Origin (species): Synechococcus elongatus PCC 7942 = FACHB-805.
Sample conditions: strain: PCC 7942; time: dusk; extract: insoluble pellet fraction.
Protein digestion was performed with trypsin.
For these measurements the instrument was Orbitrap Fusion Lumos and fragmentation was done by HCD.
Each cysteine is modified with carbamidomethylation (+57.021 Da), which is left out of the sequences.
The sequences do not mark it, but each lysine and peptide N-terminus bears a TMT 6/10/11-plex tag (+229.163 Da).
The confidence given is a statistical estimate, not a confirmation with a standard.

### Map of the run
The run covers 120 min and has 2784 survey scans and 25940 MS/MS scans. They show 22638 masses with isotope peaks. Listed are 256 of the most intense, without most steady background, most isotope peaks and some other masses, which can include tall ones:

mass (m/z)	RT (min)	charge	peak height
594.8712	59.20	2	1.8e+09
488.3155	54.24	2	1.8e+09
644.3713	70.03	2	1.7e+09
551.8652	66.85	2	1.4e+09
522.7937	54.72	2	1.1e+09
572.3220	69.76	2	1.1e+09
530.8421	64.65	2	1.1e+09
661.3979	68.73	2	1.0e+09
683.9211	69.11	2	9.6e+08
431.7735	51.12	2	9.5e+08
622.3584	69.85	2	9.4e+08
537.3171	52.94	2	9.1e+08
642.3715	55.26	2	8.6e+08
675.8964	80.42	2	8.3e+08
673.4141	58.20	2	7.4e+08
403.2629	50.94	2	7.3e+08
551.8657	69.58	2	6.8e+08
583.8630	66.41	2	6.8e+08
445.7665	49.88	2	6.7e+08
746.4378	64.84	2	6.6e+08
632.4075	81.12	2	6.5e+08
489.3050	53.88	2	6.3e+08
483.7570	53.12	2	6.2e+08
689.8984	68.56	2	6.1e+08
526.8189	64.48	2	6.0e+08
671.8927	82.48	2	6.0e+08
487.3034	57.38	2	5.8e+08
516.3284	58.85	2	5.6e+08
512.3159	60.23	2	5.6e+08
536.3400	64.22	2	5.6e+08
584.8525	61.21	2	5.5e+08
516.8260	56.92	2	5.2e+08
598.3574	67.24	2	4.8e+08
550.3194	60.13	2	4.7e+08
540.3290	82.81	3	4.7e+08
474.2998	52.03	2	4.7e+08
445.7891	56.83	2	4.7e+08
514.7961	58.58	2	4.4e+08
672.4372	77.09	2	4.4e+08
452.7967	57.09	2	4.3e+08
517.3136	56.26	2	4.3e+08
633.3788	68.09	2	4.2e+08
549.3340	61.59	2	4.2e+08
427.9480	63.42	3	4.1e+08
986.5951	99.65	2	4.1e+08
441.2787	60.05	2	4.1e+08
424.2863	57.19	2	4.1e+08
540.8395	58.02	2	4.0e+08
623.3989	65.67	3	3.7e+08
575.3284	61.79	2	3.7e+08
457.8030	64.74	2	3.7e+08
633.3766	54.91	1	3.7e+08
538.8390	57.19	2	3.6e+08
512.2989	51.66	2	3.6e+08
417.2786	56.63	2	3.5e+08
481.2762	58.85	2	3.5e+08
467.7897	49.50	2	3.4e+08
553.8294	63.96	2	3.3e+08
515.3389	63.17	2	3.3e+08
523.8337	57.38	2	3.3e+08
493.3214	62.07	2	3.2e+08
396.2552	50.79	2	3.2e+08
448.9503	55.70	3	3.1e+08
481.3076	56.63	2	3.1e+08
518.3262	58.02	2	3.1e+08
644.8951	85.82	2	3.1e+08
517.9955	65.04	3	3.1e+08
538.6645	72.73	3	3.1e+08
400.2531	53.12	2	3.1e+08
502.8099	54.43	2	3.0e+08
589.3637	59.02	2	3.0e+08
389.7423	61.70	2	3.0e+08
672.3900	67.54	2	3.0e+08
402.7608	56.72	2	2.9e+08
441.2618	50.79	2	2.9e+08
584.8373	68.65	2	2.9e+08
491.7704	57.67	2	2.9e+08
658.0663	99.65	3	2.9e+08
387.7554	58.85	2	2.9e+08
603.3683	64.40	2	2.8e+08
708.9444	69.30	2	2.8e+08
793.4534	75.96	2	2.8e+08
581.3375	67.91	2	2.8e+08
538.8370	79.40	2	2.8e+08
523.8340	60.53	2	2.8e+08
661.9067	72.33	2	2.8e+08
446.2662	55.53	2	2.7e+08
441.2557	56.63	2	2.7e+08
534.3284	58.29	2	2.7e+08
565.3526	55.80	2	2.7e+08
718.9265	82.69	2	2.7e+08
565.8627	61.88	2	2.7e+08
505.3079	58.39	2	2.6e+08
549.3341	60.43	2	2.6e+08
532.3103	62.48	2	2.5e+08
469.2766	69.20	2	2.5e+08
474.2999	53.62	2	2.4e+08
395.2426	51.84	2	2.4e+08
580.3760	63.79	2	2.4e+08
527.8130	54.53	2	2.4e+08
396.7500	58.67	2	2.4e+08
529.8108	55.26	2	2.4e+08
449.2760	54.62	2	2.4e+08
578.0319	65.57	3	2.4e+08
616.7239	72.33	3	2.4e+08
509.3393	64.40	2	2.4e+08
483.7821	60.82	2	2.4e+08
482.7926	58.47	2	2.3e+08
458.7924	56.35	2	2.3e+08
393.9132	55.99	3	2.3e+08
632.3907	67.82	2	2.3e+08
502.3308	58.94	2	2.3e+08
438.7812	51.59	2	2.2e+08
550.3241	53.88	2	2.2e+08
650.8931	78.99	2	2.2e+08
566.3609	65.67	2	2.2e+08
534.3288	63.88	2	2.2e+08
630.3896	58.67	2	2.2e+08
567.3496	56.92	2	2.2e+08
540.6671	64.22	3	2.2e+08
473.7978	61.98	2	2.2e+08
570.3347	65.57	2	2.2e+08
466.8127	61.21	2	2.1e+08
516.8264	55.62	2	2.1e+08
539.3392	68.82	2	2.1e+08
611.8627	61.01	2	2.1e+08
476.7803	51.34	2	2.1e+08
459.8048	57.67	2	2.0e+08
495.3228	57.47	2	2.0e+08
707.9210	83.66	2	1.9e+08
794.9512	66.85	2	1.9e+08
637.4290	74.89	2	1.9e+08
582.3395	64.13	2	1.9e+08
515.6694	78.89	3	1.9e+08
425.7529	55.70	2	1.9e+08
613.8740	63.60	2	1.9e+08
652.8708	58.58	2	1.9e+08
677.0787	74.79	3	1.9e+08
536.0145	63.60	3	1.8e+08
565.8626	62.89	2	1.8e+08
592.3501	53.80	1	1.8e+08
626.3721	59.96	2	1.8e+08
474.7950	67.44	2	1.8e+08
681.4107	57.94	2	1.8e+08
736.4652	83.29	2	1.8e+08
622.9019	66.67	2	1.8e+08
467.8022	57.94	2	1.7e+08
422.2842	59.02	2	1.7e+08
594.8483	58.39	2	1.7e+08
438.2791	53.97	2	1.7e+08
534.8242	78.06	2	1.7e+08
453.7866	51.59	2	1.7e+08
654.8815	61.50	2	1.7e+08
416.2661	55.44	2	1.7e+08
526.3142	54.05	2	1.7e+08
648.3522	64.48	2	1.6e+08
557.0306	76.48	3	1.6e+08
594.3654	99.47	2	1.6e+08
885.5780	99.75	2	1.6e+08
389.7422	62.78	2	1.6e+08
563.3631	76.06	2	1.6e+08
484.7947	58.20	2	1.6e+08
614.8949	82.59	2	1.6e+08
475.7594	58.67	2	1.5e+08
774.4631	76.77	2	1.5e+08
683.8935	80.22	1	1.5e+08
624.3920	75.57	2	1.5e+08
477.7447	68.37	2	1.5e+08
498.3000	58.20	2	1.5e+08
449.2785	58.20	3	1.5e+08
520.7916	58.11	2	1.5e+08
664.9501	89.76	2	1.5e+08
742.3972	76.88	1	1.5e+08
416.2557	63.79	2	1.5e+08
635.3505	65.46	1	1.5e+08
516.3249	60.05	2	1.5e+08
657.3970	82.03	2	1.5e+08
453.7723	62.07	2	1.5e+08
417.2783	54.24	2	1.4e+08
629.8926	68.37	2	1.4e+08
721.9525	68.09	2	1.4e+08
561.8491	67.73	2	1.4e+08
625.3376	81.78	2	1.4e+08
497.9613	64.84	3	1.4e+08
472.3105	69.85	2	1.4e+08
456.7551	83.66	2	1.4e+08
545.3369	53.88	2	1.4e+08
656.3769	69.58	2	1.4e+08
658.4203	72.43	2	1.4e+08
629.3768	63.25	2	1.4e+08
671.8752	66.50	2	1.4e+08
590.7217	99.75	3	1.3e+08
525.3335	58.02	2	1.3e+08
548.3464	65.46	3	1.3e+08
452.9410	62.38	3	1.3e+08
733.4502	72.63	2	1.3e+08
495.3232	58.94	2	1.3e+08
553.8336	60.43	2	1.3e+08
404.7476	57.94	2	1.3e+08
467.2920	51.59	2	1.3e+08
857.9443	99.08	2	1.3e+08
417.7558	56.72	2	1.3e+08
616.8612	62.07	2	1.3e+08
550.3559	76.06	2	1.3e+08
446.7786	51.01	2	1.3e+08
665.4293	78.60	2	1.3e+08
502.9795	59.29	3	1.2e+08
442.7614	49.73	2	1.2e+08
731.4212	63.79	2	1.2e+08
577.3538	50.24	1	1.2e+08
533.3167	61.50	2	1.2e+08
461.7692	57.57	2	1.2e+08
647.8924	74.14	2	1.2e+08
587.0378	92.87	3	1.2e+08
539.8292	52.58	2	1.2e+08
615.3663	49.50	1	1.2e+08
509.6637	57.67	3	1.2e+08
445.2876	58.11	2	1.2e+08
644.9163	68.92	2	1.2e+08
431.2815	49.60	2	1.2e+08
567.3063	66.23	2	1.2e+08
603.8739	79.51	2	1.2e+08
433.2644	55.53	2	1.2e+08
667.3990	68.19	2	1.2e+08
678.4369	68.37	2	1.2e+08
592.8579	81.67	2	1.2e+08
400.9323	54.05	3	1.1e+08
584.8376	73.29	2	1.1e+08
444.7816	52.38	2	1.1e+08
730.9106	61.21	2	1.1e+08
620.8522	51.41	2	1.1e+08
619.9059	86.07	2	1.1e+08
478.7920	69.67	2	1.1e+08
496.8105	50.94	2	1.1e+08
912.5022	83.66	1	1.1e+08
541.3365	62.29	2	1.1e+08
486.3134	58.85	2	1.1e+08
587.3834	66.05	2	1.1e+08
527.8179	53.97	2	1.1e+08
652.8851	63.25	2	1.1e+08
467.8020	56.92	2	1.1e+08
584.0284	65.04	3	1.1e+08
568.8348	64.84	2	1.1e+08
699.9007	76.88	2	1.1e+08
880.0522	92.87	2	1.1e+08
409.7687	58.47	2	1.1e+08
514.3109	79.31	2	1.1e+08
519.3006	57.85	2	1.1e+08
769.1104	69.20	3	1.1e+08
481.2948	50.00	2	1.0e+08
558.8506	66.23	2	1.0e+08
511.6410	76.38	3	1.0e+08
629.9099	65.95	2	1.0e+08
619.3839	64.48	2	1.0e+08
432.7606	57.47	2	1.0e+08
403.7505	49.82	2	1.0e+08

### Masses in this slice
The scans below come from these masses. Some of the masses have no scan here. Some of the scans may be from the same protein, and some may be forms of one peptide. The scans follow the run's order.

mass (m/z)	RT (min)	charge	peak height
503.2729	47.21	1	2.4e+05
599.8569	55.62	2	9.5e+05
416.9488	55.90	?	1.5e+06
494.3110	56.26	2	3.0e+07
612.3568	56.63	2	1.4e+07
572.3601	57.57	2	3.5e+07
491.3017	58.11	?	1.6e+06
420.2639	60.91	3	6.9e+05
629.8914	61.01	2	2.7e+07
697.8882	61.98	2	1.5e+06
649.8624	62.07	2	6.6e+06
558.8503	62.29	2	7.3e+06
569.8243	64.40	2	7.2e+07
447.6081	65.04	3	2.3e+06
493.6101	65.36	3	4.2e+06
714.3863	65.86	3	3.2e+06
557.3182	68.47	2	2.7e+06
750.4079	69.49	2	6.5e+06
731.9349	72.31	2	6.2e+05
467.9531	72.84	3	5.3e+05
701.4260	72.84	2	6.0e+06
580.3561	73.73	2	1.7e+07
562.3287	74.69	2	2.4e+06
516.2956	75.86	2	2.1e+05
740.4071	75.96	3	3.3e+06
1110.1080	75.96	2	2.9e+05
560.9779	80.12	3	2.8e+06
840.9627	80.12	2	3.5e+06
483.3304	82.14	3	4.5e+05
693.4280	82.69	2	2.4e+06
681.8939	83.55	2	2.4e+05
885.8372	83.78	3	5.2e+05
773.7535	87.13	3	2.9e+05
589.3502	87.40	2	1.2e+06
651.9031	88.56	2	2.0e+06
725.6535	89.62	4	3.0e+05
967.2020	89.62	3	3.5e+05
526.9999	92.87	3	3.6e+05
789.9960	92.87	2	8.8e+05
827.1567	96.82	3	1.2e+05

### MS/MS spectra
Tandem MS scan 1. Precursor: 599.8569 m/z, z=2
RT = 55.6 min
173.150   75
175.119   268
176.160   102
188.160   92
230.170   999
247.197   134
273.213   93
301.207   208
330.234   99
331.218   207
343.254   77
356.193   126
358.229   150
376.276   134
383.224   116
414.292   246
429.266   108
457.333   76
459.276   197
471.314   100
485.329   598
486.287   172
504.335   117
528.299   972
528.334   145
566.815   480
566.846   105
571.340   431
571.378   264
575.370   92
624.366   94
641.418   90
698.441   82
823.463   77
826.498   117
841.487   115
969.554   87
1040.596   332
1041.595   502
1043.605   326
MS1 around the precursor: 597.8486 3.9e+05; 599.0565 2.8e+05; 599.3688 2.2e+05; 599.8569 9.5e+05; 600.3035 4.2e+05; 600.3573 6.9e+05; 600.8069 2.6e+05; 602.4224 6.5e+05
Explained peaks: 175.119 -> y1, 230.170 -> whole tag, 330.234 -> a1, 356.193 -> y3-NH3, 358.229 -> b1, 429.266 -> b2, 528.334 -> b3, 641.418 -> b4, 698.441 -> b5, 826.498 -> b6, 841.487 -> y8
Assignment: QAVIGQPTR
Est. probability: 99%
Protein: AB hydrolase-1 domain-containing protein (Synpcc7942_0234, Q31RQ3)

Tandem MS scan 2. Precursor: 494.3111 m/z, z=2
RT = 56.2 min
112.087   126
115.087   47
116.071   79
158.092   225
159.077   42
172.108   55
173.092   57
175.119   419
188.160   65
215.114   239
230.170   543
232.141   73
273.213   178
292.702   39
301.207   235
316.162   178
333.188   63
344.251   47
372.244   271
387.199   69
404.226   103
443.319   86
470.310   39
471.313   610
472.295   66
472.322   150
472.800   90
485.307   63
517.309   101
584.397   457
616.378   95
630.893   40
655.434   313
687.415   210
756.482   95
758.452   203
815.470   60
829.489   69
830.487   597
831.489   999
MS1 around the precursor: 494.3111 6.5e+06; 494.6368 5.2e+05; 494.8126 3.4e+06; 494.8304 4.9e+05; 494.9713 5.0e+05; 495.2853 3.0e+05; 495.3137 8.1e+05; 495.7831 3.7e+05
Explained peaks: 112.087 -> R-NH3 immonium, 158.092 -> y1-NH3, 159.077 -> int TG, 173.092 -> int AT, 175.119 -> y1, 215.114 -> y2-NH3, 230.170 -> whole tag, 232.141 -> y2, 273.213 -> a1, 301.207 -> b1, 316.162 -> y3-NH3, 333.188 -> y3, 344.251 -> a2, 372.244 -> b2, 387.199 -> y4-NH3, 404.226 -> y4, 443.319 -> a3, 471.313 -> b3, 472.322 -> b3 isotope, 485.307 -> precursor-H2O++, 517.309 -> y5, 584.397 -> b4, 616.378 -> y6, 655.434 -> b5, 687.415 -> y7, 756.482 -> b6
Assignment: AAVIATGR
Est. probability: 99%
Protein: Malate dehydrogenase (Oxaloacetate decarboxylating) (Synpcc7942_1297, Q31NP2)

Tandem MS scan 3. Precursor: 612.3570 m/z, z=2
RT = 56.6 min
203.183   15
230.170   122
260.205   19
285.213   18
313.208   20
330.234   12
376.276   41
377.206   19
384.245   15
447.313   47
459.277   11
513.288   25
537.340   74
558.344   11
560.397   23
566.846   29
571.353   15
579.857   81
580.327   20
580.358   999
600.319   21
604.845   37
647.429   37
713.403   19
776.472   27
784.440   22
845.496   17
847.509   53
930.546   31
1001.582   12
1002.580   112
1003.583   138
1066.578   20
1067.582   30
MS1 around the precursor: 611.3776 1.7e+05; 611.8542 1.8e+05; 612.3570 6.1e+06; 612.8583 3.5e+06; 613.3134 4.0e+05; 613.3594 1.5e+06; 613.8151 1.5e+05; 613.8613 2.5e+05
Explained peaks: 230.170 -> whole tag, 376.276 -> y1, 377.206 -> b1, 384.245 -> b2-CH4SO, 447.313 -> y2, 513.288 -> b3-CH4SO, 560.397 -> y3, 580.358 -> precursor-CH4SO++, 600.319 -> b4-CH4SO, 647.429 -> y4, 713.403 -> b5-CH4SO, 776.472 -> y5, 784.440 -> b6-CH4SO, 847.509 -> y6
Assignment: M(ox)AESIAK
Est. probability: 85%
Protein: 2-dehydro-3-deoxyphosphooctonate aldolase (kdsA, Q31KV0)

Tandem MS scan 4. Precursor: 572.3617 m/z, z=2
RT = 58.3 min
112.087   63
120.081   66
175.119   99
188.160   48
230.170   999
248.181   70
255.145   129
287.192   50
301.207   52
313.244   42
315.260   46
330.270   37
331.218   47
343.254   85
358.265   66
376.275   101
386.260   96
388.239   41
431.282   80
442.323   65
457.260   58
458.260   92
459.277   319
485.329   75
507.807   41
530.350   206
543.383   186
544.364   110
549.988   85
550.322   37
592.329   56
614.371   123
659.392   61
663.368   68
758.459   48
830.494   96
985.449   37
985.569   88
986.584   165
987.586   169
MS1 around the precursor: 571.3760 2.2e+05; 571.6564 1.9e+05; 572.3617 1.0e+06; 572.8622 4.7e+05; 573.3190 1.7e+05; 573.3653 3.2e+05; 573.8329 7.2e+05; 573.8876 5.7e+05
Explained peaks: 230.170 -> whole tag, 287.192 -> b1, 358.265 -> a2, 376.275 -> y1, 386.260 -> b2, 485.329 -> b3, 530.350 -> y3, 614.371 -> b4, 659.392 -> y4, 758.459 -> y5
Assignment: GVVEPGK
Est. probability: 99%
Protein: Chromophore lyase CpcT/CpeT (cpcT, A0A0H3K745)

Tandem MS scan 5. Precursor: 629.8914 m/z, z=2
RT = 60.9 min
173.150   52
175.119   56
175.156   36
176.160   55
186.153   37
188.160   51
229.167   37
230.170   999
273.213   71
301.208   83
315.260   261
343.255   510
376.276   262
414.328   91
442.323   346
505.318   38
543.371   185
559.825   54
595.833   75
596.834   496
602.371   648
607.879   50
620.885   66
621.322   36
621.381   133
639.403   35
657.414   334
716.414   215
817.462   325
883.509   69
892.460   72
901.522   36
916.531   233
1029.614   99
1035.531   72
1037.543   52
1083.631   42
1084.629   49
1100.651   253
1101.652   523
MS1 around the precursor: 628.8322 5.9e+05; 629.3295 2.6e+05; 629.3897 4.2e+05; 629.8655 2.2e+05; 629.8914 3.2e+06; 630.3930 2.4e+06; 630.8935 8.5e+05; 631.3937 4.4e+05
Explained peaks: 230.170 -> whole tag, 315.260 -> a1, 343.255 -> b1, 376.276 -> y1, 414.328 -> a2, 442.323 -> b2, 505.318 -> y2, 543.371 -> b3, 602.371 -> y3, 620.885 -> precursor-H2O++, 621.381 -> precursor-NH3++, 639.403 -> b4-H2O, 657.414 -> b4, 716.414 -> y4, 817.462 -> y5, 883.509 -> b6, 916.531 -> y6
Assignment: LVTNPEK
Est. probability: 99%
Protein: arsenite-transporting ATPase (Synpcc7942_1259, Q31NT0)

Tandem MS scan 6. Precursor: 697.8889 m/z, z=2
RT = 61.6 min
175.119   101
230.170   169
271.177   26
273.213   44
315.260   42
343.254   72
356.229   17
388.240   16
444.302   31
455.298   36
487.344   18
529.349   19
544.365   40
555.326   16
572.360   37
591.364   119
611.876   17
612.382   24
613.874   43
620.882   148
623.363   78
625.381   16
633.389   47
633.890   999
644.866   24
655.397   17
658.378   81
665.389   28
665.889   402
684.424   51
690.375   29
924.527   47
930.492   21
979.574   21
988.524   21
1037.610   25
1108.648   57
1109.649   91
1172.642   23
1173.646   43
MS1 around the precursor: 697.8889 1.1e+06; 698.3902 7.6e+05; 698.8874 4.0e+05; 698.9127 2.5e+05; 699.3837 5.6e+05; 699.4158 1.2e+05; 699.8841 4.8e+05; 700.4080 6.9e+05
Explained peaks: 175.119 -> y1, 230.170 -> whole tag, 271.177 -> y2-NH3, 315.260 -> a1, 343.254 -> b1, 444.302 -> b2, 529.349 -> y4, 544.365 -> a3, 572.360 -> b3, 612.382 -> y5-CH4SO, 655.397 -> b4-CH4SO, 665.889 -> precursor-CH4SO++, 930.492 -> b6-CH4SO, 988.524 -> y8-CH4SO
Assignment: LTQM(ox)M(ox)QIIR
Est. probability: 90%
Protein: Uncharacterized protein (Synpcc7942_2006, Q31LN3)

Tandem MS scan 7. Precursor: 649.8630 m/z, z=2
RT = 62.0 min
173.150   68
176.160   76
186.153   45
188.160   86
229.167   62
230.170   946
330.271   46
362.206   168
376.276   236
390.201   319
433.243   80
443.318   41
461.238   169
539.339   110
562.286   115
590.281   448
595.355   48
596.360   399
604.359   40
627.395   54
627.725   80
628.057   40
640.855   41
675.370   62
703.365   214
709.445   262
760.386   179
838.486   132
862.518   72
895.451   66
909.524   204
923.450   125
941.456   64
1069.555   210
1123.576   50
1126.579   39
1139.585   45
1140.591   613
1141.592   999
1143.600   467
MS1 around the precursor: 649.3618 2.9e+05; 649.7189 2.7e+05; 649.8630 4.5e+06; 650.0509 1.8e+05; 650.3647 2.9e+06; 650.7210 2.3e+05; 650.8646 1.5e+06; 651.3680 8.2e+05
Explained peaks: 230.170 -> whole tag, 362.206 -> a1, 376.276 -> y1, 390.201 -> b1, 433.243 -> a2, 461.238 -> b2, 539.339 -> y2, 562.286 -> a3, 590.281 -> b3, 596.360 -> y3, 640.855 -> precursor-H2O++, 675.370 -> a4, 703.365 -> b4, 709.445 -> y4, 760.386 -> b5, 838.486 -> y5, 895.451 -> a6, 909.524 -> y6, 923.450 -> b6
Assignment: CAELGYK
Est. probability: 99%
Protein: arsenite-transporting ATPase (Synpcc7942_1259, Q31NT0)

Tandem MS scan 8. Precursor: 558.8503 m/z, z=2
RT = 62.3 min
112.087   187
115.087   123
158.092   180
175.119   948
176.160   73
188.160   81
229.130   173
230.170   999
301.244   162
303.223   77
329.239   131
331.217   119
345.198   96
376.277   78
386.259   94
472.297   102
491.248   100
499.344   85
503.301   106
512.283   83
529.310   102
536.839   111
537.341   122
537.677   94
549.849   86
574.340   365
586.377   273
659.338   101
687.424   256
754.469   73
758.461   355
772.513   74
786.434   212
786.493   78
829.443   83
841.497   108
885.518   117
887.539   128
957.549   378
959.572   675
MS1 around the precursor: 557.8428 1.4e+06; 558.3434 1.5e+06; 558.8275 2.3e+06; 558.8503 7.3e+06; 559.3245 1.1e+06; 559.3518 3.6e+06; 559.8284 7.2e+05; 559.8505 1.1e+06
Explained peaks: 112.087 -> R-NH3 immonium, 158.092 -> y1-NH3, 175.119 -> y1, 229.130 -> y2-NH3, 230.170 -> whole tag, 303.223 -> a1, 331.217 -> b1, 503.301 -> b3, 549.849 -> precursor-H2O++, 574.340 -> b4, 687.424 -> b5, 758.461 -> b6
Assignment: TTAAIALAR
Est. probability: 99%
Protein: Probable anion transporting ATPase (Synpcc7942_2085, Q31LF4)

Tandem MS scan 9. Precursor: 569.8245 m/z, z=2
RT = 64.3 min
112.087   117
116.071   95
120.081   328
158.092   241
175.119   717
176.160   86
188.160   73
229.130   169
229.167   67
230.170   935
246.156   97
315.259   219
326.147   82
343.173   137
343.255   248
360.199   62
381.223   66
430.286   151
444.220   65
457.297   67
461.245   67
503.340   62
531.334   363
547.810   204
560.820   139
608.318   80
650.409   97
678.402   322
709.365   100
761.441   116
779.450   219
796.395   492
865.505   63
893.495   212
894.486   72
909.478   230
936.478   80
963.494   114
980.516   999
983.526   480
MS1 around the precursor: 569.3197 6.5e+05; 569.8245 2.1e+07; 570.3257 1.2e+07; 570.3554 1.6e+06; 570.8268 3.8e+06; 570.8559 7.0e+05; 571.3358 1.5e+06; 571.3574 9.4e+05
Explained peaks: 112.087 -> R-NH3 immonium, 120.081 -> F immonium, 158.092 -> y1-NH3, 175.119 -> y1, 229.130 -> y2-NH3, 230.170 -> whole tag, 246.156 -> y2, 315.259 -> a1, 343.173 -> y3-NH3, 343.255 -> b1, 360.199 -> y3, 430.286 -> b2, 444.220 -> y4-NH3, 461.245 -> y4, 503.340 -> a3, 531.334 -> b3, 560.820 -> precursor-H2O++, 608.318 -> y5, 650.409 -> a4, 678.402 -> b4, 709.365 -> y6, 761.441 -> b5-H2O, 779.450 -> b5, 796.395 -> y7, 865.505 -> a6, 893.495 -> b6, 894.486 -> b6 isotope
Assignment: LSTFTNAR
Est. probability: 99%
Protein: Uncharacterized protein (Synpcc7942_1397, Q31NE2)

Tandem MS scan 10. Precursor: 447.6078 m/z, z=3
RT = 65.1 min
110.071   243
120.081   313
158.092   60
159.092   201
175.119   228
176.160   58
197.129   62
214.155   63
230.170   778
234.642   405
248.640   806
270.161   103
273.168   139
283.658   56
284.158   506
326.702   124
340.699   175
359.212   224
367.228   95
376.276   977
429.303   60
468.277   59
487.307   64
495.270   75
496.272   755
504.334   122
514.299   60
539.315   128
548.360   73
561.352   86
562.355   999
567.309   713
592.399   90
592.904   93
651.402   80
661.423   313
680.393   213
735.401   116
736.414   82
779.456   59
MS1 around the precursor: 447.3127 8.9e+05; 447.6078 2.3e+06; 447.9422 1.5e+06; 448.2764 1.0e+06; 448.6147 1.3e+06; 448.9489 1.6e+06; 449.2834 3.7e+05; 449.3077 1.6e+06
Explained peaks: 110.071 -> H immonium, 159.092 -> W immonium, 230.170 -> whole tag, 248.640 -> b2++, 273.168 -> y2-NH3++, 284.158 -> b3++, 340.699 -> b4++, 359.212 -> b1, 376.276 -> y1, 468.277 -> a2, 496.272 -> b2, 539.315 -> a3, 562.355 -> y2, 567.309 -> b3, 661.423 -> y3, 680.393 -> b4, 779.456 -> b5
Assignment: EHALVWK
Est. probability: 99%
Protein: Phosphoribosylamine--glycine ligase (purD, Q31PR4)

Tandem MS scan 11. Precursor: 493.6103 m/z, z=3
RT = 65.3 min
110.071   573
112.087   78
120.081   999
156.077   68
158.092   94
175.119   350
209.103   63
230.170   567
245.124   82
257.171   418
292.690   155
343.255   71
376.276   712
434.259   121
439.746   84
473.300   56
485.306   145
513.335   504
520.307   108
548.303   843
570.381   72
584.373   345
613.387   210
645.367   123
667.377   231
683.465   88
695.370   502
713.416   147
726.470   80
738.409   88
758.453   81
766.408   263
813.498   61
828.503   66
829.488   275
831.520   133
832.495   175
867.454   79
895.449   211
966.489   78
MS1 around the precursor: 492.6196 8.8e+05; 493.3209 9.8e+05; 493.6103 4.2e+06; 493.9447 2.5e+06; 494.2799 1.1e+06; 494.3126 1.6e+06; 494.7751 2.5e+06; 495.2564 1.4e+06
Explained peaks: 110.071 -> H immonium, 120.081 -> F immonium, 209.103 -> int AH, 230.170 -> whole tag, 257.171 -> y2++, 292.690 -> y3++, 376.276 -> y1, 434.259 -> b2, 513.335 -> y2, 520.307 -> a3, 548.303 -> b3, 584.373 -> y3, 667.377 -> a4, 695.370 -> b4, 713.416 -> y4, 738.409 -> a5, 766.408 -> b5, 867.454 -> a6, 895.449 -> b6, 966.489 -> b7
Assignment: FGNFAEAHK
Est. probability: 99%
Protein: Uncharacterized protein (Synpcc7942_1397, Q31NE2)
Likely interfering peptide: LGNVLSR (2+), giving 175.119 -> y1, 613.387 -> b4, 645.367 -> y6, 726.470 -> b5, 813.498 -> b6

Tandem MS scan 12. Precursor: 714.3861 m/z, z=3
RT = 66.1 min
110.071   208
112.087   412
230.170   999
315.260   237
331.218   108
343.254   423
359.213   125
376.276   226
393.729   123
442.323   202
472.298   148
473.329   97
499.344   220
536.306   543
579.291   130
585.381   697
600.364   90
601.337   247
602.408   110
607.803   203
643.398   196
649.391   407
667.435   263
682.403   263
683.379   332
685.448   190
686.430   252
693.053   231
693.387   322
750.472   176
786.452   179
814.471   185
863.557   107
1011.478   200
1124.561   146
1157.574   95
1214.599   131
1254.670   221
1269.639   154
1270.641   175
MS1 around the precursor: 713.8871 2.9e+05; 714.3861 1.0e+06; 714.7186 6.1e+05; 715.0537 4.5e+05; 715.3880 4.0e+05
Explained peaks: 110.071 -> H immonium, 230.170 -> whole tag, 315.260 -> a1, 343.254 -> b1, 376.276 -> y1, 393.729 -> y4++, 442.323 -> b2, 499.344 -> b3, 536.306 -> y2, 579.291 -> y7++, 607.803 -> y8++, 649.391 -> y3, 667.435 -> b5, 693.053 -> precursor-CH4SO+++, 693.387 -> precursor-CH4SO+++ isotope, 750.472 -> b6-CH4SO, 786.452 -> y4, 814.471 -> b6, 863.557 -> b7-CH4SO, 1157.574 -> y7, 1214.599 -> y8
Assignment: IVGPAM(ox)IGPNCHICK
Est. probability: 99%
Protein: UTP--glucose-1-phosphate uridylyltransferase (cugP, Q31LR6)

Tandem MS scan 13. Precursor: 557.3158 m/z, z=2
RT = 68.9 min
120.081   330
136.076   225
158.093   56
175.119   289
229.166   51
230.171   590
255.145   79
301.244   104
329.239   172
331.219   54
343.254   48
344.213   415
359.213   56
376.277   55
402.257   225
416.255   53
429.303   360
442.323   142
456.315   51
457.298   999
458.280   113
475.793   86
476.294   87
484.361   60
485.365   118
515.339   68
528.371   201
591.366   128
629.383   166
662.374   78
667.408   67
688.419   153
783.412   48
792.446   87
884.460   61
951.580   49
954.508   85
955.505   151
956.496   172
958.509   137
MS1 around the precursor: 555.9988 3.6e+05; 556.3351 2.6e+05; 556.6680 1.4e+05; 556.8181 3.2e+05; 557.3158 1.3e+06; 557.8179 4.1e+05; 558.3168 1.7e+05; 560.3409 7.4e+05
Explained peaks: 120.081 -> F immonium, 136.076 -> Y immonium, 158.093 -> y1-NH3, 175.119 -> y1, 230.171 -> whole tag, 331.219 -> b1, 402.257 -> b2, 515.339 -> b3, 629.383 -> b4, 783.412 -> y6, 792.446 -> b5
Assignment: TALNYFR
Est. probability: 99%
Protein: Alkaline phosphatase synthesis transcriptional regulatory protein SphR (sphR, P39663)

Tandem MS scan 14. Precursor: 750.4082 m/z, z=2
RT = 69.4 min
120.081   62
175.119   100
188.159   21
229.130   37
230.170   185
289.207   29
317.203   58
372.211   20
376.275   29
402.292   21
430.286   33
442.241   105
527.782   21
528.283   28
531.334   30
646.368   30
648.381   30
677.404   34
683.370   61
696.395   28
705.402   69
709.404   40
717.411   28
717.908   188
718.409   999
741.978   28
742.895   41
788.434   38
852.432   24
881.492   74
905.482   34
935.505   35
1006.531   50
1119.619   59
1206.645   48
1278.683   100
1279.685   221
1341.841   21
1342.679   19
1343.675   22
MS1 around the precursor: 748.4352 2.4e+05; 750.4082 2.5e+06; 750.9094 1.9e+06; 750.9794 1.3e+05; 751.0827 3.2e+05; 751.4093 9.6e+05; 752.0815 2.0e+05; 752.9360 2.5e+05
Explained peaks: 120.081 -> F immonium, 175.119 -> y1, 229.130 -> y2-NH3, 230.170 -> whole tag, 289.207 -> a1, 317.203 -> b1, 402.292 -> a2, 430.286 -> b2, 531.334 -> b3, 648.381 -> y6, 677.404 -> a5, 705.402 -> b5, 718.409 -> precursor-CH4SO++, 788.434 -> b6-CH4SO, 852.432 -> b6, 905.482 -> y9-CH4SO, 935.505 -> b7-CH4SO, 1006.531 -> y10-CH4SO, 1119.619 -> y11-CH4SO
Assignment: SLTSSM(ox)FLAAAR
Est. probability: 99%
Protein: Malate dehydrogenase (Oxaloacetate decarboxylating) (Synpcc7942_1297, Q31NP2)

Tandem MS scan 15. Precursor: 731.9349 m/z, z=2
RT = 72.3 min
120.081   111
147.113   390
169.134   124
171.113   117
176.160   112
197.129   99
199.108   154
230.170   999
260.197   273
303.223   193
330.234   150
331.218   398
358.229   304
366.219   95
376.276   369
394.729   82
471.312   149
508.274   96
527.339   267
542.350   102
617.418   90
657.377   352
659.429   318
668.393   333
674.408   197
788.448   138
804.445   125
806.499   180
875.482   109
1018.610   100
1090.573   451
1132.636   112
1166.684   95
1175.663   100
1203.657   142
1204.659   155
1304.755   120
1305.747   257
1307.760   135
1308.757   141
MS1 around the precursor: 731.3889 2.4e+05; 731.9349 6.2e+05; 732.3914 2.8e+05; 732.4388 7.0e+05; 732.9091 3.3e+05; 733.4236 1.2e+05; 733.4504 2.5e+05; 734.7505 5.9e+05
Explained peaks: 120.081 -> F immonium, 230.170 -> whole tag, 330.234 -> a1, 358.229 -> b1, 376.276 -> y1, 471.312 -> b2, 542.350 -> b3, 657.377 -> b4, 659.429 -> y4, 804.445 -> b5, 806.499 -> y5
Assignment: QLADFPSVK
Est. probability: 99%
Protein: AB hydrolase-1 domain-containing protein (Synpcc7942_0234, Q31RQ3)

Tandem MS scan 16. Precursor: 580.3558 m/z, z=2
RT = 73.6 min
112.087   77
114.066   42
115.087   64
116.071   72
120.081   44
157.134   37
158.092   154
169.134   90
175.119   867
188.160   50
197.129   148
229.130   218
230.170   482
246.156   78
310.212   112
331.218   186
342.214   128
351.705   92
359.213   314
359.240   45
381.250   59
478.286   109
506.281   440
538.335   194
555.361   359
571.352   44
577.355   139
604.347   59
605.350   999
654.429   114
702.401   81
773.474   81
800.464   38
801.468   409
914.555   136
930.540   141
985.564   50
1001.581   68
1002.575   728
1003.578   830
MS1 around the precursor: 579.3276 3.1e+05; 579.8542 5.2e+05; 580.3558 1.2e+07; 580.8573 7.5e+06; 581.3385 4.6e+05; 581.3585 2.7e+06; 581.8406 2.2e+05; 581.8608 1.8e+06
Explained peaks: 112.087 -> R-NH3 immonium, 120.081 -> F immonium, 158.092 -> y1-NH3, 169.134 -> int VP-CO, 175.119 -> y1, 197.129 -> int VP, 229.130 -> y2-NH3, 230.170 -> whole tag, 246.156 -> y2, 310.212 -> int PVL, 331.218 -> a1, 342.214 -> y3-NH3, 359.213 -> b1, 359.240 -> y3, 381.250 -> int PVLA, 478.286 -> a2, 506.281 -> b2, 538.335 -> y5-NH3, 555.361 -> y5, 571.352 -> precursor-H2O++, 577.355 -> a3, 605.350 -> b3, 654.429 -> y6, 702.401 -> b4, 773.474 -> a5, 801.468 -> b5, 914.555 -> b6
Assignment: EFVPVLAR
Est. probability: 99%
Protein: 2-dehydro-3-deoxyphosphooctonate aldolase (kdsA, Q31KV0)

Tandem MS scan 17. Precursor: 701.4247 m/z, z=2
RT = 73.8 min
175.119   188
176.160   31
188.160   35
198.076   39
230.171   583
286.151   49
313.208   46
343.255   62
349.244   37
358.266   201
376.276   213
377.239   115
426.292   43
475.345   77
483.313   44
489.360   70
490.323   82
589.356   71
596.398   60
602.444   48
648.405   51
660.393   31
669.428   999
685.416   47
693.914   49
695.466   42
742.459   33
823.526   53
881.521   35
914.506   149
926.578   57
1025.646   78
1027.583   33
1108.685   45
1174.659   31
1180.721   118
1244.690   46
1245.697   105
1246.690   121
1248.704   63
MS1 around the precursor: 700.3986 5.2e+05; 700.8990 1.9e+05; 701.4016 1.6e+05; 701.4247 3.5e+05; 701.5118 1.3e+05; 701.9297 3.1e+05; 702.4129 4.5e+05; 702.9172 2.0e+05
Explained peaks: 175.119 -> y1, 230.171 -> whole tag, 286.151 -> y2-NH3, 483.313 -> b3-CH4SO, 596.398 -> b4-CH4SO, 660.393 -> b4, 669.428 -> precursor-CH4SO++, 695.466 -> b5-CH4SO, 742.459 -> y6, 823.526 -> b6-CH4SO, 926.578 -> y8, 1025.646 -> y9
Assignment: M(ox)VAIVQVLQR
Est. probability: 90%
Protein: Acetolactate synthase small subunit (Synpcc7942_2434, Q31KF5)

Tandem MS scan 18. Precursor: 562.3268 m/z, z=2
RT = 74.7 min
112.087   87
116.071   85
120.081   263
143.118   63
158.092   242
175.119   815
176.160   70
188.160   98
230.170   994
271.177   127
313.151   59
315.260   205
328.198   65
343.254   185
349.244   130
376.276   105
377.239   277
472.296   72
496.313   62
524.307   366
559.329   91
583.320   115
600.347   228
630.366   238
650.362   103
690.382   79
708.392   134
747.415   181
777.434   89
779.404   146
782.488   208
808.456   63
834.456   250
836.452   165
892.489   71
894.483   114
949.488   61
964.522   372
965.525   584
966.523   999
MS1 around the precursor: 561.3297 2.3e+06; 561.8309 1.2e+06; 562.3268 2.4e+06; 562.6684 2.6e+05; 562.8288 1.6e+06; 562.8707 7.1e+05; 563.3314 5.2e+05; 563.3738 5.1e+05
Explained peaks: 112.087 -> R-NH3 immonium, 120.081 -> F immonium, 158.092 -> y1-NH3, 175.119 -> y1, 230.170 -> whole tag, 271.177 -> y2-NH3, 313.151 -> int PSQ, 349.244 -> a1, 377.239 -> b1, 496.313 -> a2, 524.307 -> b2, 583.320 -> y5-NH3, 600.347 -> y5, 690.382 -> b4-H2O, 708.392 -> b4, 747.415 -> y6, 808.456 -> a5, 836.452 -> b5
Assignment: FFPSQLR
Est. probability: 99%
Protein: Blue-copper-protein-like protein (Synpcc7942_2540, Q31K49)

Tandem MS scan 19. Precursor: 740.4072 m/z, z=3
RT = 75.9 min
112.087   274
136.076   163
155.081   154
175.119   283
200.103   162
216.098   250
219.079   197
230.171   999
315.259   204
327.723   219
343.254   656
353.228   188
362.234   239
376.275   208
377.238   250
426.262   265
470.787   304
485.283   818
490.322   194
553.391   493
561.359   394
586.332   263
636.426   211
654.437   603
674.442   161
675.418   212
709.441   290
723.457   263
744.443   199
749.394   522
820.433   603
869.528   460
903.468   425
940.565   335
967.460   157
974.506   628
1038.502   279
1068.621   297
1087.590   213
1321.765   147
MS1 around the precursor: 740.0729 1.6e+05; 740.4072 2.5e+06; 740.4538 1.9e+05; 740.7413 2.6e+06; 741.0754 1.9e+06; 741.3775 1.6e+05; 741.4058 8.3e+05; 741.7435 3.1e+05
Explained peaks: 112.087 -> R-NH3 immonium, 136.076 -> Y immonium, 155.081 -> int PG, 175.119 -> y1, 200.103 -> int QA, 216.098 -> int SQ, 219.079 -> int AM(ox), 230.171 -> whole tag, 315.259 -> a1, 343.254 -> b1, 485.283 -> y5, 553.391 -> b3, 586.332 -> y6, 636.426 -> b4-H2O, 654.437 -> b4, 723.457 -> b5-H2O, 749.394 -> y7, 820.433 -> y8, 869.528 -> b6, 903.468 -> y9-CH4SO, 940.565 -> b7, 967.460 -> y9, 974.506 -> y10-CH4SO, 1038.502 -> y10, 1068.621 -> b8, 1087.590 -> y11-CH4SO
Assignment: LPLTSQAQLAM(ox)AYTPGVGR
Est. probability: 99%
Protein: Malate dehydrogenase (Oxaloacetate decarboxylating) (Synpcc7942_1297, Q31NP2)

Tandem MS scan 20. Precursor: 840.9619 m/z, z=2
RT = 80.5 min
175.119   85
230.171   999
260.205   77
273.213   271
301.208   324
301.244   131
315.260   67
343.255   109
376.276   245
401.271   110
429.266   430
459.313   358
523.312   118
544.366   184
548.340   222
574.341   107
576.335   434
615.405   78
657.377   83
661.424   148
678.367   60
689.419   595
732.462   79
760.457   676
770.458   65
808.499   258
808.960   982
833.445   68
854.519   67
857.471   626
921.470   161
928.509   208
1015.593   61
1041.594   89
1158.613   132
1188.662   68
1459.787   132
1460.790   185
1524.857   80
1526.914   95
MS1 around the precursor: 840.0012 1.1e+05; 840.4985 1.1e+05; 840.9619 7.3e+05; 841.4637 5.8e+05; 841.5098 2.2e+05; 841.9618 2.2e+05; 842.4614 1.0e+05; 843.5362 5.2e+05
Explained peaks: 230.171 -> whole tag, 273.213 -> a1, 301.208 -> b1, 376.276 -> y1, 401.271 -> a2, 429.266 -> b2, 459.313 -> y2-CH4SO, 523.312 -> y2, 548.340 -> a3, 574.341 -> y3-CH4SO, 576.335 -> b3, 661.424 -> a4, 689.419 -> b4, 732.462 -> a5, 760.457 -> b5, 808.960 -> precursor-CH4SO++, 857.471 -> y5-CH4SO, 921.470 -> y5, 928.509 -> y6-CH4SO, 1041.594 -> y7-CH4SO, 1158.613 -> b8, 1188.662 -> y8-CH4SO
Assignment: AQFLAPWDM(ox)K
Est. probability: 99%
Protein: 2-dehydro-3-deoxyphosphooctonate aldolase (kdsA, Q31KV0)

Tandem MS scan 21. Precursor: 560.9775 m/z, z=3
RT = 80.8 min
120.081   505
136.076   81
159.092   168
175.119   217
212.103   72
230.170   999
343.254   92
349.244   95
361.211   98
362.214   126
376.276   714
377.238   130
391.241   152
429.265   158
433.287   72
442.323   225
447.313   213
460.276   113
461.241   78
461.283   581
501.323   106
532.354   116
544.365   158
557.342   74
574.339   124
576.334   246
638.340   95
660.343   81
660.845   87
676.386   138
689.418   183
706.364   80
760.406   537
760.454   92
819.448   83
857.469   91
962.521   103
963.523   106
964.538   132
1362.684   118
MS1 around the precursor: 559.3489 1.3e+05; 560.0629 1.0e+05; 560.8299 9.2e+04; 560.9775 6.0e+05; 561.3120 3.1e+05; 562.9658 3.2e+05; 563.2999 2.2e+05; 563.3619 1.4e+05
Same neutral mass as scan 20, at another charge and at about the same time. Shared peaks include scan 20's b2, b3, b4, b5 and y1.
Explained peaks: 120.081 -> F immonium, 159.092 -> W immonium, 230.170 -> whole tag, 376.276 -> y1, 429.265 -> b2, 461.241 -> y5++, 574.339 -> y3-CH4SO, 576.334 -> b3, 638.340 -> y3, 689.418 -> b4, 760.454 -> b5, 857.469 -> y5-CH4SO
Assignment: AQFLAPWDM(ox)K
Est. probability: 99%
Protein: 2-dehydro-3-deoxyphosphooctonate aldolase (kdsA, Q31KV0)

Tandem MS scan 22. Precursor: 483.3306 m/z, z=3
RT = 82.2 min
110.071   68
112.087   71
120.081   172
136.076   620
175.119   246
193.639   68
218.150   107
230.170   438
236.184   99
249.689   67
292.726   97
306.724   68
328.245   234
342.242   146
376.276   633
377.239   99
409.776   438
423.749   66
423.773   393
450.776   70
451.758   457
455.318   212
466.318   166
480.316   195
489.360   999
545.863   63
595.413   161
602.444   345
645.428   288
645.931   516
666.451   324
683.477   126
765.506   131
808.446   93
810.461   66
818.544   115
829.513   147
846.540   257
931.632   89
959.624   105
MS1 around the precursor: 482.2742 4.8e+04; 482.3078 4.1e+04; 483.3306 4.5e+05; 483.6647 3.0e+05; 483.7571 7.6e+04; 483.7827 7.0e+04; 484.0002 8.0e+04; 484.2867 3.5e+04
Explained peaks: 112.087 -> R-NH3 immonium, 136.076 -> Y immonium, 193.639 -> b1++, 230.170 -> whole tag, 306.724 -> b3++, 342.242 -> b4++, 376.276 -> y1, 423.773 -> b5++, 480.316 -> b6++, 489.360 -> y2, 595.413 -> b3-NH3, 602.444 -> y3, 666.451 -> b4-NH3, 683.477 -> b4, 765.506 -> y4, 818.544 -> a5, 829.513 -> b5-NH3, 846.540 -> b5, 931.632 -> a6, 959.624 -> b6
Assignment: RLLAYILK
Est. probability: 99%
Protein: Small ribosomal subunit protein uS15 (rpsO, Q31KU0)

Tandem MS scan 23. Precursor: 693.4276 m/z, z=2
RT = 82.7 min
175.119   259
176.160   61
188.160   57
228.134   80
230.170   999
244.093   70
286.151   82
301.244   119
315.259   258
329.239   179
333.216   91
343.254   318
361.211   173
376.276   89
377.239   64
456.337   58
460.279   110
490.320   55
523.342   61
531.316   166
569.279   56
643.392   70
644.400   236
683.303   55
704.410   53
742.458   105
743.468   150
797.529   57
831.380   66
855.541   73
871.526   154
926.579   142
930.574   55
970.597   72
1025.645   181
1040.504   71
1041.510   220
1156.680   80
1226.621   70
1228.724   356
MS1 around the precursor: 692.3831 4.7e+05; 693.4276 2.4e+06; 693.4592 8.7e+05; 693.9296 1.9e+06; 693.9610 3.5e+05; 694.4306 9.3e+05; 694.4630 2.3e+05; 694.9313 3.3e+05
Against scan 17, the neutral mass is about 15.99 Da lighter. The peaks in common include scan 17's y1, y6, y8 and y9. Shifted by that mass: that scan's b4 to 644.400.
Explained peaks: 175.119 -> y1, 230.170 -> whole tag, 286.151 -> y2-NH3, 333.216 -> a1, 361.211 -> b1, 460.279 -> b2, 531.316 -> b3, 643.392 -> y5, 644.400 -> b4, 742.458 -> y6, 743.468 -> b5, 855.541 -> y7, 871.526 -> b6, 926.579 -> y8, 970.597 -> b7, 1025.645 -> y9
Assignment: MVAIVQVLQR
Est. probability: 99%
Protein: Acetolactate synthase small subunit (Synpcc7942_2434, Q31KF5)

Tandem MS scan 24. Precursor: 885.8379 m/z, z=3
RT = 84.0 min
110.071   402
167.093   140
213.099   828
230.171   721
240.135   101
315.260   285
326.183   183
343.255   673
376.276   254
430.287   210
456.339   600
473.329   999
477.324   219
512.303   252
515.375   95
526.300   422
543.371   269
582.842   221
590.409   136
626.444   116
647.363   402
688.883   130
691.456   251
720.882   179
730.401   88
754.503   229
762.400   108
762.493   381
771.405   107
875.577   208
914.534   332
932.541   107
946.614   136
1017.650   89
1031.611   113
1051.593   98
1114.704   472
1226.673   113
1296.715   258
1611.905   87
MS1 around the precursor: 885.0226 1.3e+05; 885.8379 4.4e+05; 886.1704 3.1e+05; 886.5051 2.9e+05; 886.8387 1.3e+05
Explained peaks: 110.071 -> H immonium, 230.171 -> whole tag, 240.135 -> int PAA, 315.260 -> a1, 343.255 -> b1, 376.276 -> y1, 456.339 -> b2, 477.324 -> y2, 526.300 -> b7++, 582.842 -> b8++, 590.409 -> y3, 626.444 -> b4, 647.363 -> b9++, 691.456 -> y4, 720.882 -> b10++, 754.503 -> b5, 762.400 -> b11-H2O++, 762.493 -> y5, 771.405 -> b11++, 875.577 -> y6, 914.534 -> b6, 946.614 -> y7, 1017.650 -> y8, 1051.593 -> b7, 1114.704 -> y9
Assignment: ILGLQCHLEM(ox)TPAAIATLTK
Est. probability: 99%
Protein: Probable amidotransferase (Synpcc7942_1536, Q31N03)

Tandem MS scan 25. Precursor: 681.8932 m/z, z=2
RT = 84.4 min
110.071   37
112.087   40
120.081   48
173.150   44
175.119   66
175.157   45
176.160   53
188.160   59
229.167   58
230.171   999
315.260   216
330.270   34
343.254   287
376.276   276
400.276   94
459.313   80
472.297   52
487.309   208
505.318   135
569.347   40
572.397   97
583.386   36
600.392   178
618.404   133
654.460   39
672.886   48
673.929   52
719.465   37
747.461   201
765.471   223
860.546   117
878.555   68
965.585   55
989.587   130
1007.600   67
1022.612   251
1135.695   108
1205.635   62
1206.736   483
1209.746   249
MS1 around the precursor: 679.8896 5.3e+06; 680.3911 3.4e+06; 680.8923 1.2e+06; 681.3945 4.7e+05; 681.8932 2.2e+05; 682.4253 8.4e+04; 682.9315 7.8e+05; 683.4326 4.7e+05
Explained peaks: 112.087 -> R-NH3 immonium, 175.119 -> y1, 230.171 -> whole tag, 315.260 -> a1, 343.254 -> b1, 672.886 -> precursor-H2O++
Assignment: LTQMMQIIR
Est. probability: 85%
Other contenders: WAQELEK selected as M+1 (prob. 10%)
Different peptides fit this precursor.
Protein: Uncharacterized protein (Synpcc7942_2006, Q31LN3)

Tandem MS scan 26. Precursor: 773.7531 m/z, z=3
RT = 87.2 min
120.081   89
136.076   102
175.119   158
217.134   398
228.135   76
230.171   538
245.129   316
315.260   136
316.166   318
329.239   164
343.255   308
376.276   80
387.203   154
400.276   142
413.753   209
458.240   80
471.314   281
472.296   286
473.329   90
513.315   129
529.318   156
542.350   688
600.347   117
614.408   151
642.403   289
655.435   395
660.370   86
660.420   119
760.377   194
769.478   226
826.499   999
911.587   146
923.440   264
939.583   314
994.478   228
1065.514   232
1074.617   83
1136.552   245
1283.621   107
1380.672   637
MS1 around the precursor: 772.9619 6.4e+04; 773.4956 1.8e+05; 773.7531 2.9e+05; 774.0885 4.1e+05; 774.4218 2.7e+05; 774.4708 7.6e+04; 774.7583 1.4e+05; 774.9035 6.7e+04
Explained peaks: 120.081 -> F immonium, 136.076 -> Y immonium, 175.119 -> y1, 217.134 -> int PF-CO, 228.135 -> int LN, 230.171 -> whole tag, 245.129 -> int PF, 316.166 -> int PFA, 329.239 -> b1, 387.203 -> int PFAA, 400.276 -> b2, 458.240 -> int PFAAA, 471.314 -> b3, 513.315 -> y4, 542.350 -> b4, 600.347 -> y5, 655.435 -> b5, 760.377 -> y6, 769.478 -> b6, 826.499 -> b7, 911.587 -> a8, 923.440 -> y7, 939.583 -> b8, 994.478 -> y8, 1065.514 -> y9, 1136.552 -> y10, 1283.621 -> y11, 1380.672 -> y12
Assignment: VAAALNGIPFAAAYCSPLQR
Est. probability: 99%
Protein: Phosphoglycerate mutase (Synpcc7942_0485, Q31R02)

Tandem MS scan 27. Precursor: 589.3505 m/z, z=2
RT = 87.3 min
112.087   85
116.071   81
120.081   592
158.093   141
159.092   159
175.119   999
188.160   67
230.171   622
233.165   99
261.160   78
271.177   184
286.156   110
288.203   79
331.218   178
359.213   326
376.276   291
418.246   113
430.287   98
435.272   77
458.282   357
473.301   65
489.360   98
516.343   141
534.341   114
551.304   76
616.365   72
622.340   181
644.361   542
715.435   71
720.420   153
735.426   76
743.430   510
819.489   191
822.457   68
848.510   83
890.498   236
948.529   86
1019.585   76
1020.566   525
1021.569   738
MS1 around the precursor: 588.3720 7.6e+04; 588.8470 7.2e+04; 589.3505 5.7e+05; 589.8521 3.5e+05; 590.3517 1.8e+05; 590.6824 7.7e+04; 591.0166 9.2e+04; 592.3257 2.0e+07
Explained peaks: 112.087 -> R-NH3 immonium, 120.081 -> F immonium, 158.093 -> y1-NH3, 159.092 -> W immonium, 175.119 -> y1, 230.171 -> whole tag, 233.165 -> int FL-CO, 261.160 -> int FL, 271.177 -> y2-NH3, 286.156 -> int VW, 288.203 -> y2, 331.218 -> a1, 359.213 -> b1, 418.246 -> y3-NH3, 430.287 -> a2, 435.272 -> y3, 458.282 -> b2, 534.341 -> y4, 616.365 -> a3, 644.361 -> b3, 715.435 -> a4, 720.420 -> y5, 743.430 -> b4, 819.489 -> y6, 890.498 -> b5
Assignment: EVWVFLR
Est. probability: 99%
Protein: Uncharacterized protein (Synpcc7942_0667, Q31QH0)

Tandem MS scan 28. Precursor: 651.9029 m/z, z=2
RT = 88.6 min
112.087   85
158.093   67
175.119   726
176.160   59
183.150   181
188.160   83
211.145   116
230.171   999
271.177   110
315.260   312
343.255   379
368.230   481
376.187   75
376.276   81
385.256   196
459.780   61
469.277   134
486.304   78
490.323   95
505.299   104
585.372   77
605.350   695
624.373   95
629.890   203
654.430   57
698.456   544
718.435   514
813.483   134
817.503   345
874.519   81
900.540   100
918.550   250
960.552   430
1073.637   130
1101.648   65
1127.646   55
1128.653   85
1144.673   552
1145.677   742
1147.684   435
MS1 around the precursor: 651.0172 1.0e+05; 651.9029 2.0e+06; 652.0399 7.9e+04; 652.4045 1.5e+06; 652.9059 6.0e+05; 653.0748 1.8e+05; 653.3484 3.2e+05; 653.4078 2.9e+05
Explained peaks: 112.087 -> R-NH3 immonium, 158.093 -> y1-NH3, 175.119 -> y1, 183.150 -> int PI-CO, 211.145 -> int PI, 230.171 -> whole tag, 271.177 -> y2-NH3, 315.260 -> a1, 343.255 -> b1, 368.230 -> y3-NH3, 376.187 -> int FDL, 385.256 -> y3, 469.277 -> y4-NH3, 486.304 -> y4, 490.323 -> b2, 585.372 -> y5, 605.350 -> b3, 698.456 -> y6, 718.435 -> b4, 813.483 -> y7, 817.503 -> b5, 900.540 -> b6-H2O, 918.550 -> b6, 960.552 -> y8
Assignment: IFDLVTPIR
Est. probability: 99%
Protein: Metal dependent phosphohydrolase (Synpcc7942_0779, Q31Q58)

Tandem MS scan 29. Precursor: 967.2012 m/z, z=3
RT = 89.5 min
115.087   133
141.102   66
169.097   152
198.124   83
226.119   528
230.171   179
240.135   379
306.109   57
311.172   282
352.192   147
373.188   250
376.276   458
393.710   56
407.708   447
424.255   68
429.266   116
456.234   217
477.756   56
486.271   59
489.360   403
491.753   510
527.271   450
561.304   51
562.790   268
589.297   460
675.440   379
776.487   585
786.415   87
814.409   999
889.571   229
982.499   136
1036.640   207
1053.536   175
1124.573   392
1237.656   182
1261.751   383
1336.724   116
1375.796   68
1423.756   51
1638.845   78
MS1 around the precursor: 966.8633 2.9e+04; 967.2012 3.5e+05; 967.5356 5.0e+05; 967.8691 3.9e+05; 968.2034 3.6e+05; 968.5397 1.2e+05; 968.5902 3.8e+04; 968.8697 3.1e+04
Explained peaks: 141.102 -> int PA-CO, 169.097 -> int PA, 198.124 -> int PQ-CO, 226.119 -> int PQ, 230.171 -> whole tag, 240.135 -> int PAA, 311.172 -> int PAAA, 373.188 -> int PQF, 376.276 -> y1, 424.255 -> int PAAAI, 429.266 -> b2, 486.271 -> int PQFI, 489.360 -> y2, 561.304 -> a3, 589.297 -> b3, 675.440 -> y3, 776.487 -> y4, 786.415 -> a5, 814.409 -> b5, 889.571 -> y5, 982.499 -> b7, 1036.640 -> y6, 1053.536 -> b8, 1124.573 -> b9, 1237.656 -> b10, 1261.751 -> y8, 1336.724 -> b11, 1375.796 -> y9, 1423.756 -> b12, 1638.845 -> b14
Assignment: AQCPQPAAAIVSTNPQFITWLK
Est. probability: 99%
Protein: DUF2488 family protein (Synpcc7942_0988, Q31PK1)

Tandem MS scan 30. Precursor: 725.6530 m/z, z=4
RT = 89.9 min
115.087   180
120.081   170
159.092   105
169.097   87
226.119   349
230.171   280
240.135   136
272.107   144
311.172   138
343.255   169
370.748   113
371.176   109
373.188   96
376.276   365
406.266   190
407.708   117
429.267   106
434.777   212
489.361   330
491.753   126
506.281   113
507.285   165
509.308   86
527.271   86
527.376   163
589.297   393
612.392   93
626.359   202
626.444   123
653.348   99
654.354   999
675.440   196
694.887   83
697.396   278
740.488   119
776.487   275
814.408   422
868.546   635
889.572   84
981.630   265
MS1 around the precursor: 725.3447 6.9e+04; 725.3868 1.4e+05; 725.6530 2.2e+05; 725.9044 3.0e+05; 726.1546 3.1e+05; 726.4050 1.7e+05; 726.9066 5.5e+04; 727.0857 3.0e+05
The same neutral mass as scan 29, at another charge and at about the same time. Recurring here: scan 29's b2, b3, b5, y1, y2, y3, y4 and y5.
Explained peaks: 120.081 -> F immonium, 159.092 -> W immonium, 230.171 -> whole tag, 240.135 -> int PAA, 311.172 -> int PAAA, 373.188 -> int PQF, 376.276 -> y1, 429.267 -> b2, 489.361 -> y2, 589.297 -> b3, 675.440 -> y3, 776.487 -> y4, 814.408 -> b5, 889.572 -> y5
Assignment: AQCPQPAAAIVSTNPQFITWLK
Est. probability: 90%
Protein: DUF2488 family protein (Synpcc7942_0988, Q31PK1)

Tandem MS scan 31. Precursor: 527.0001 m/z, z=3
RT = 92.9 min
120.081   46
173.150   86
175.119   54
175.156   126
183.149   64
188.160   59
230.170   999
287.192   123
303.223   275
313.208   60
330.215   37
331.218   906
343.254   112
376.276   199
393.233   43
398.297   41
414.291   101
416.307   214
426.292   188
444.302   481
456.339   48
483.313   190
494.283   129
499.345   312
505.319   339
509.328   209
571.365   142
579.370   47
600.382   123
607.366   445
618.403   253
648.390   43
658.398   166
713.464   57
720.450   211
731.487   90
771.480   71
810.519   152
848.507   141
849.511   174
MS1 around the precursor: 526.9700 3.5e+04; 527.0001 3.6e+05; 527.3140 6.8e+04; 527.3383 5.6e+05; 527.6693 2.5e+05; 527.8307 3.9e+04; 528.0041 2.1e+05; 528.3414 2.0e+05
Explained peaks: 230.170 -> whole tag, 376.276 -> y1, 393.233 -> b1, 494.283 -> b2, 505.319 -> y2, 579.370 -> a3, 607.366 -> b3, 618.403 -> y3, 720.450 -> b4, 731.487 -> y4, 848.507 -> b5
Assignment: YTLIQILEK
Est. probability: 99%
Protein: Uncharacterized protein (Synpcc7942_0992, Q31PJ7)
Likely interfering peptide: IIDSLPINLVVR (3+), giving 175.119 -> y1, 456.339 -> b2, 571.365 -> b3, 600.382 -> y5, 658.398 -> b4, 713.464 -> y6, 771.480 -> b5, 810.519 -> y7

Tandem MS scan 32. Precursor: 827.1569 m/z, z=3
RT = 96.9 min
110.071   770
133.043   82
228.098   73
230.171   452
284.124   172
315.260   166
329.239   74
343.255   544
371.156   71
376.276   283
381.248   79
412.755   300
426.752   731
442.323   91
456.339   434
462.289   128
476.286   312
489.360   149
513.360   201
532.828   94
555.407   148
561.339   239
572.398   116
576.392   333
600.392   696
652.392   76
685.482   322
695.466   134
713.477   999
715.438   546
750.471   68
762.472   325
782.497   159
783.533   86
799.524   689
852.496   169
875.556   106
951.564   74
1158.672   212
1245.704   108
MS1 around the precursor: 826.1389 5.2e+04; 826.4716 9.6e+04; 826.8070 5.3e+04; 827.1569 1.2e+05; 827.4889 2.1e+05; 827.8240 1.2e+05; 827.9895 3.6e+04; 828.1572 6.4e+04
Explained peaks: 110.071 -> H immonium, 133.043 -> C(cam) immonium, 230.171 -> whole tag, 284.124 -> int PAD, 329.239 -> b1, 371.156 -> int SPAD, 376.276 -> y1, 426.752 -> b5++, 442.323 -> b2, 476.286 -> b6++, 489.360 -> y2, 532.828 -> b7++, 555.407 -> b3, 561.339 -> b8++, 576.392 -> y3, 652.392 -> b10-H2O++, 715.438 -> b4, 762.472 -> y4, 852.496 -> b5, 875.556 -> y5, 951.564 -> b6, 1158.672 -> y8, 1245.704 -> y9
Assignment: VILCHVLGLSPADIWSIK
Est. probability: 99%
Protein: Phosphoglycerate mutase (Synpcc7942_0485, Q31R02)

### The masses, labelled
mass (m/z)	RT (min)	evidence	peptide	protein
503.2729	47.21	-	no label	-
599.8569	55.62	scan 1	QAVIGQPTR	AB hydrolase-1 domain-containing protein (Q31RQ3)
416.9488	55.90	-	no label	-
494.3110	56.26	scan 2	AAVIATGR	Malate dehydrogenase (Oxaloacetate decarboxylating) (Q31NP2)
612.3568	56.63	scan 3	M(ox)AESIAK	kdsA
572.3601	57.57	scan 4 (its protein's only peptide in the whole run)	GVVEPGK	cpcT (rests on one peptide)
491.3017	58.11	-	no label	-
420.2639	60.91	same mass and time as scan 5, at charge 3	LVTNPEK	arsenite-transporting ATPase (Q31NT0)
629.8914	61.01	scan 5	LVTNPEK	arsenite-transporting ATPase (Q31NT0)
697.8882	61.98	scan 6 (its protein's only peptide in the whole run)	LTQM(ox)M(ox)QIIR	Uncharacterized protein (Q31LN3) (rests on one peptide)
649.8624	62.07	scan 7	CAELGYK	arsenite-transporting ATPase (Q31NT0)
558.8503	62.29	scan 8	TTAAIALAR	Probable anion transporting ATPase (Q31LF4)
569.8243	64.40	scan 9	LSTFTNAR	Uncharacterized protein (Q31NE2)
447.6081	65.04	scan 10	EHALVWK	purD
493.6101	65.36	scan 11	FGNFAEAHK	Uncharacterized protein (Q31NE2)
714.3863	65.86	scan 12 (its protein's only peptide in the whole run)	IVGPAM(ox)IGPNCHICK	cugP (rests on one peptide)
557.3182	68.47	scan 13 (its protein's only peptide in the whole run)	TALNYFR	sphR (rests on one peptide)
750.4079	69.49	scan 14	SLTSSM(ox)FLAAAR	Malate dehydrogenase (Oxaloacetate decarboxylating) (Q31NP2)
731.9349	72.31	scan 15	QLADFPSVK	AB hydrolase-1 domain-containing protein (Q31RQ3)
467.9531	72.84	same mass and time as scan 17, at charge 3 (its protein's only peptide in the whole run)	M(ox)VAIVQVLQR	Acetolactate synthase small subunit (Q31KF5) (rests on one peptide)
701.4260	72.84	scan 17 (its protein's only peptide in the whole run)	M(ox)VAIVQVLQR	Acetolactate synthase small subunit (Q31KF5) (rests on one peptide)
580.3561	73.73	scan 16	EFVPVLAR	kdsA
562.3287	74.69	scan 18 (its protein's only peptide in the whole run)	FFPSQLR	Blue-copper-protein-like protein (Q31K49) (rests on one peptide)
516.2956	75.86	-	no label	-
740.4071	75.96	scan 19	LPLTSQAQLAM(ox)AYTPGVGR	Malate dehydrogenase (Oxaloacetate decarboxylating) (Q31NP2)
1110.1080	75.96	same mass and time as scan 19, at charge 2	LPLTSQAQLAM(ox)AYTPGVGR	Malate dehydrogenase (Oxaloacetate decarboxylating) (Q31NP2)
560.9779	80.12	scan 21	AQFLAPWDM(ox)K	kdsA
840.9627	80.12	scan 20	AQFLAPWDM(ox)K	kdsA
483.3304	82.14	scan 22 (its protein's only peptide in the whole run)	RLLAYILK	rpsO (rests on one peptide)
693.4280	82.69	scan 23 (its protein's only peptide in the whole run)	MVAIVQVLQR	Acetolactate synthase small subunit (Q31KF5) (rests on one peptide)
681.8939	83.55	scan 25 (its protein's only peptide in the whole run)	LTQMMQIIR	Uncharacterized protein (Q31LN3) (rests on one peptide)
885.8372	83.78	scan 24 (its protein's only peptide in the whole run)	ILGLQCHLEM(ox)TPAAIATLTK	Probable amidotransferase (Q31N03) (rests on one peptide)
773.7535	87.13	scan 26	VAAALNGIPFAAAYCSPLQR	Phosphoglycerate mutase (Q31R02)
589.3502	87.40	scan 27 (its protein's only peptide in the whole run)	EVWVFLR	Uncharacterized protein (Q31QH0) (rests on one peptide)
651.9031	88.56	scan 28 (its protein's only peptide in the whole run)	IFDLVTPIR	Metal dependent phosphohydrolase (Q31Q58) (rests on one peptide)
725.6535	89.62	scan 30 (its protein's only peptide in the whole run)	AQCPQPAAAIVSTNPQFITWLK	DUF2488 family protein (Q31PK1) (rests on one peptide)
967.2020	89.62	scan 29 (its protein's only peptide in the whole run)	AQCPQPAAAIVSTNPQFITWLK	DUF2488 family protein (Q31PK1) (rests on one peptide)
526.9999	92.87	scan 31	YTLIQILEK	Uncharacterized protein (Q31PJ7)
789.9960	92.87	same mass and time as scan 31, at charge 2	YTLIQILEK	Uncharacterized protein (Q31PJ7)
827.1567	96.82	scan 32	VILCHVLGLSPADIWSIK	Phosphoglycerate mutase (Q31R02)

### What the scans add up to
- Scans 1 and 15: 2 peptides of AB hydrolase-1 domain-containing protein (Synpcc7942_0234, Q31RQ3). These scans cover residues 125-133 and 286-294 of its 330 residues.
- Scans 2, 14 and 19: 3 peptides of Malate dehydrogenase (Oxaloacetate decarboxylating) (Synpcc7942_1297, Q31NP2). These scans cover residues 104-122, 374-381 and 408-419 of its 469 residues.
- Scans 3, 16, 20 and 21: 3 peptides of 2-dehydro-3-deoxyphosphooctonate aldolase (kdsA, Q31KV0). These scans cover residues 41-47, 144-153 and 221-228 of its 284 residues.
- Scans 5 and 7: 2 peptides of arsenite-transporting ATPase (Synpcc7942_1259, Q31NT0). These scans cover residues 25-31 and 215-221 of its 392 residues.
- Scans 9 and 11: 2 peptides of Uncharacterized protein (Synpcc7942_1397, Q31NE2). These scans cover residues 87-95 and 335-342 of its 442 residues.
- Scans 26 and 32: 2 peptides of Phosphoglycerate mutase (Synpcc7942_0485, Q31R02). These scans cover residues 41-60 and 385-402 of its 445 residues.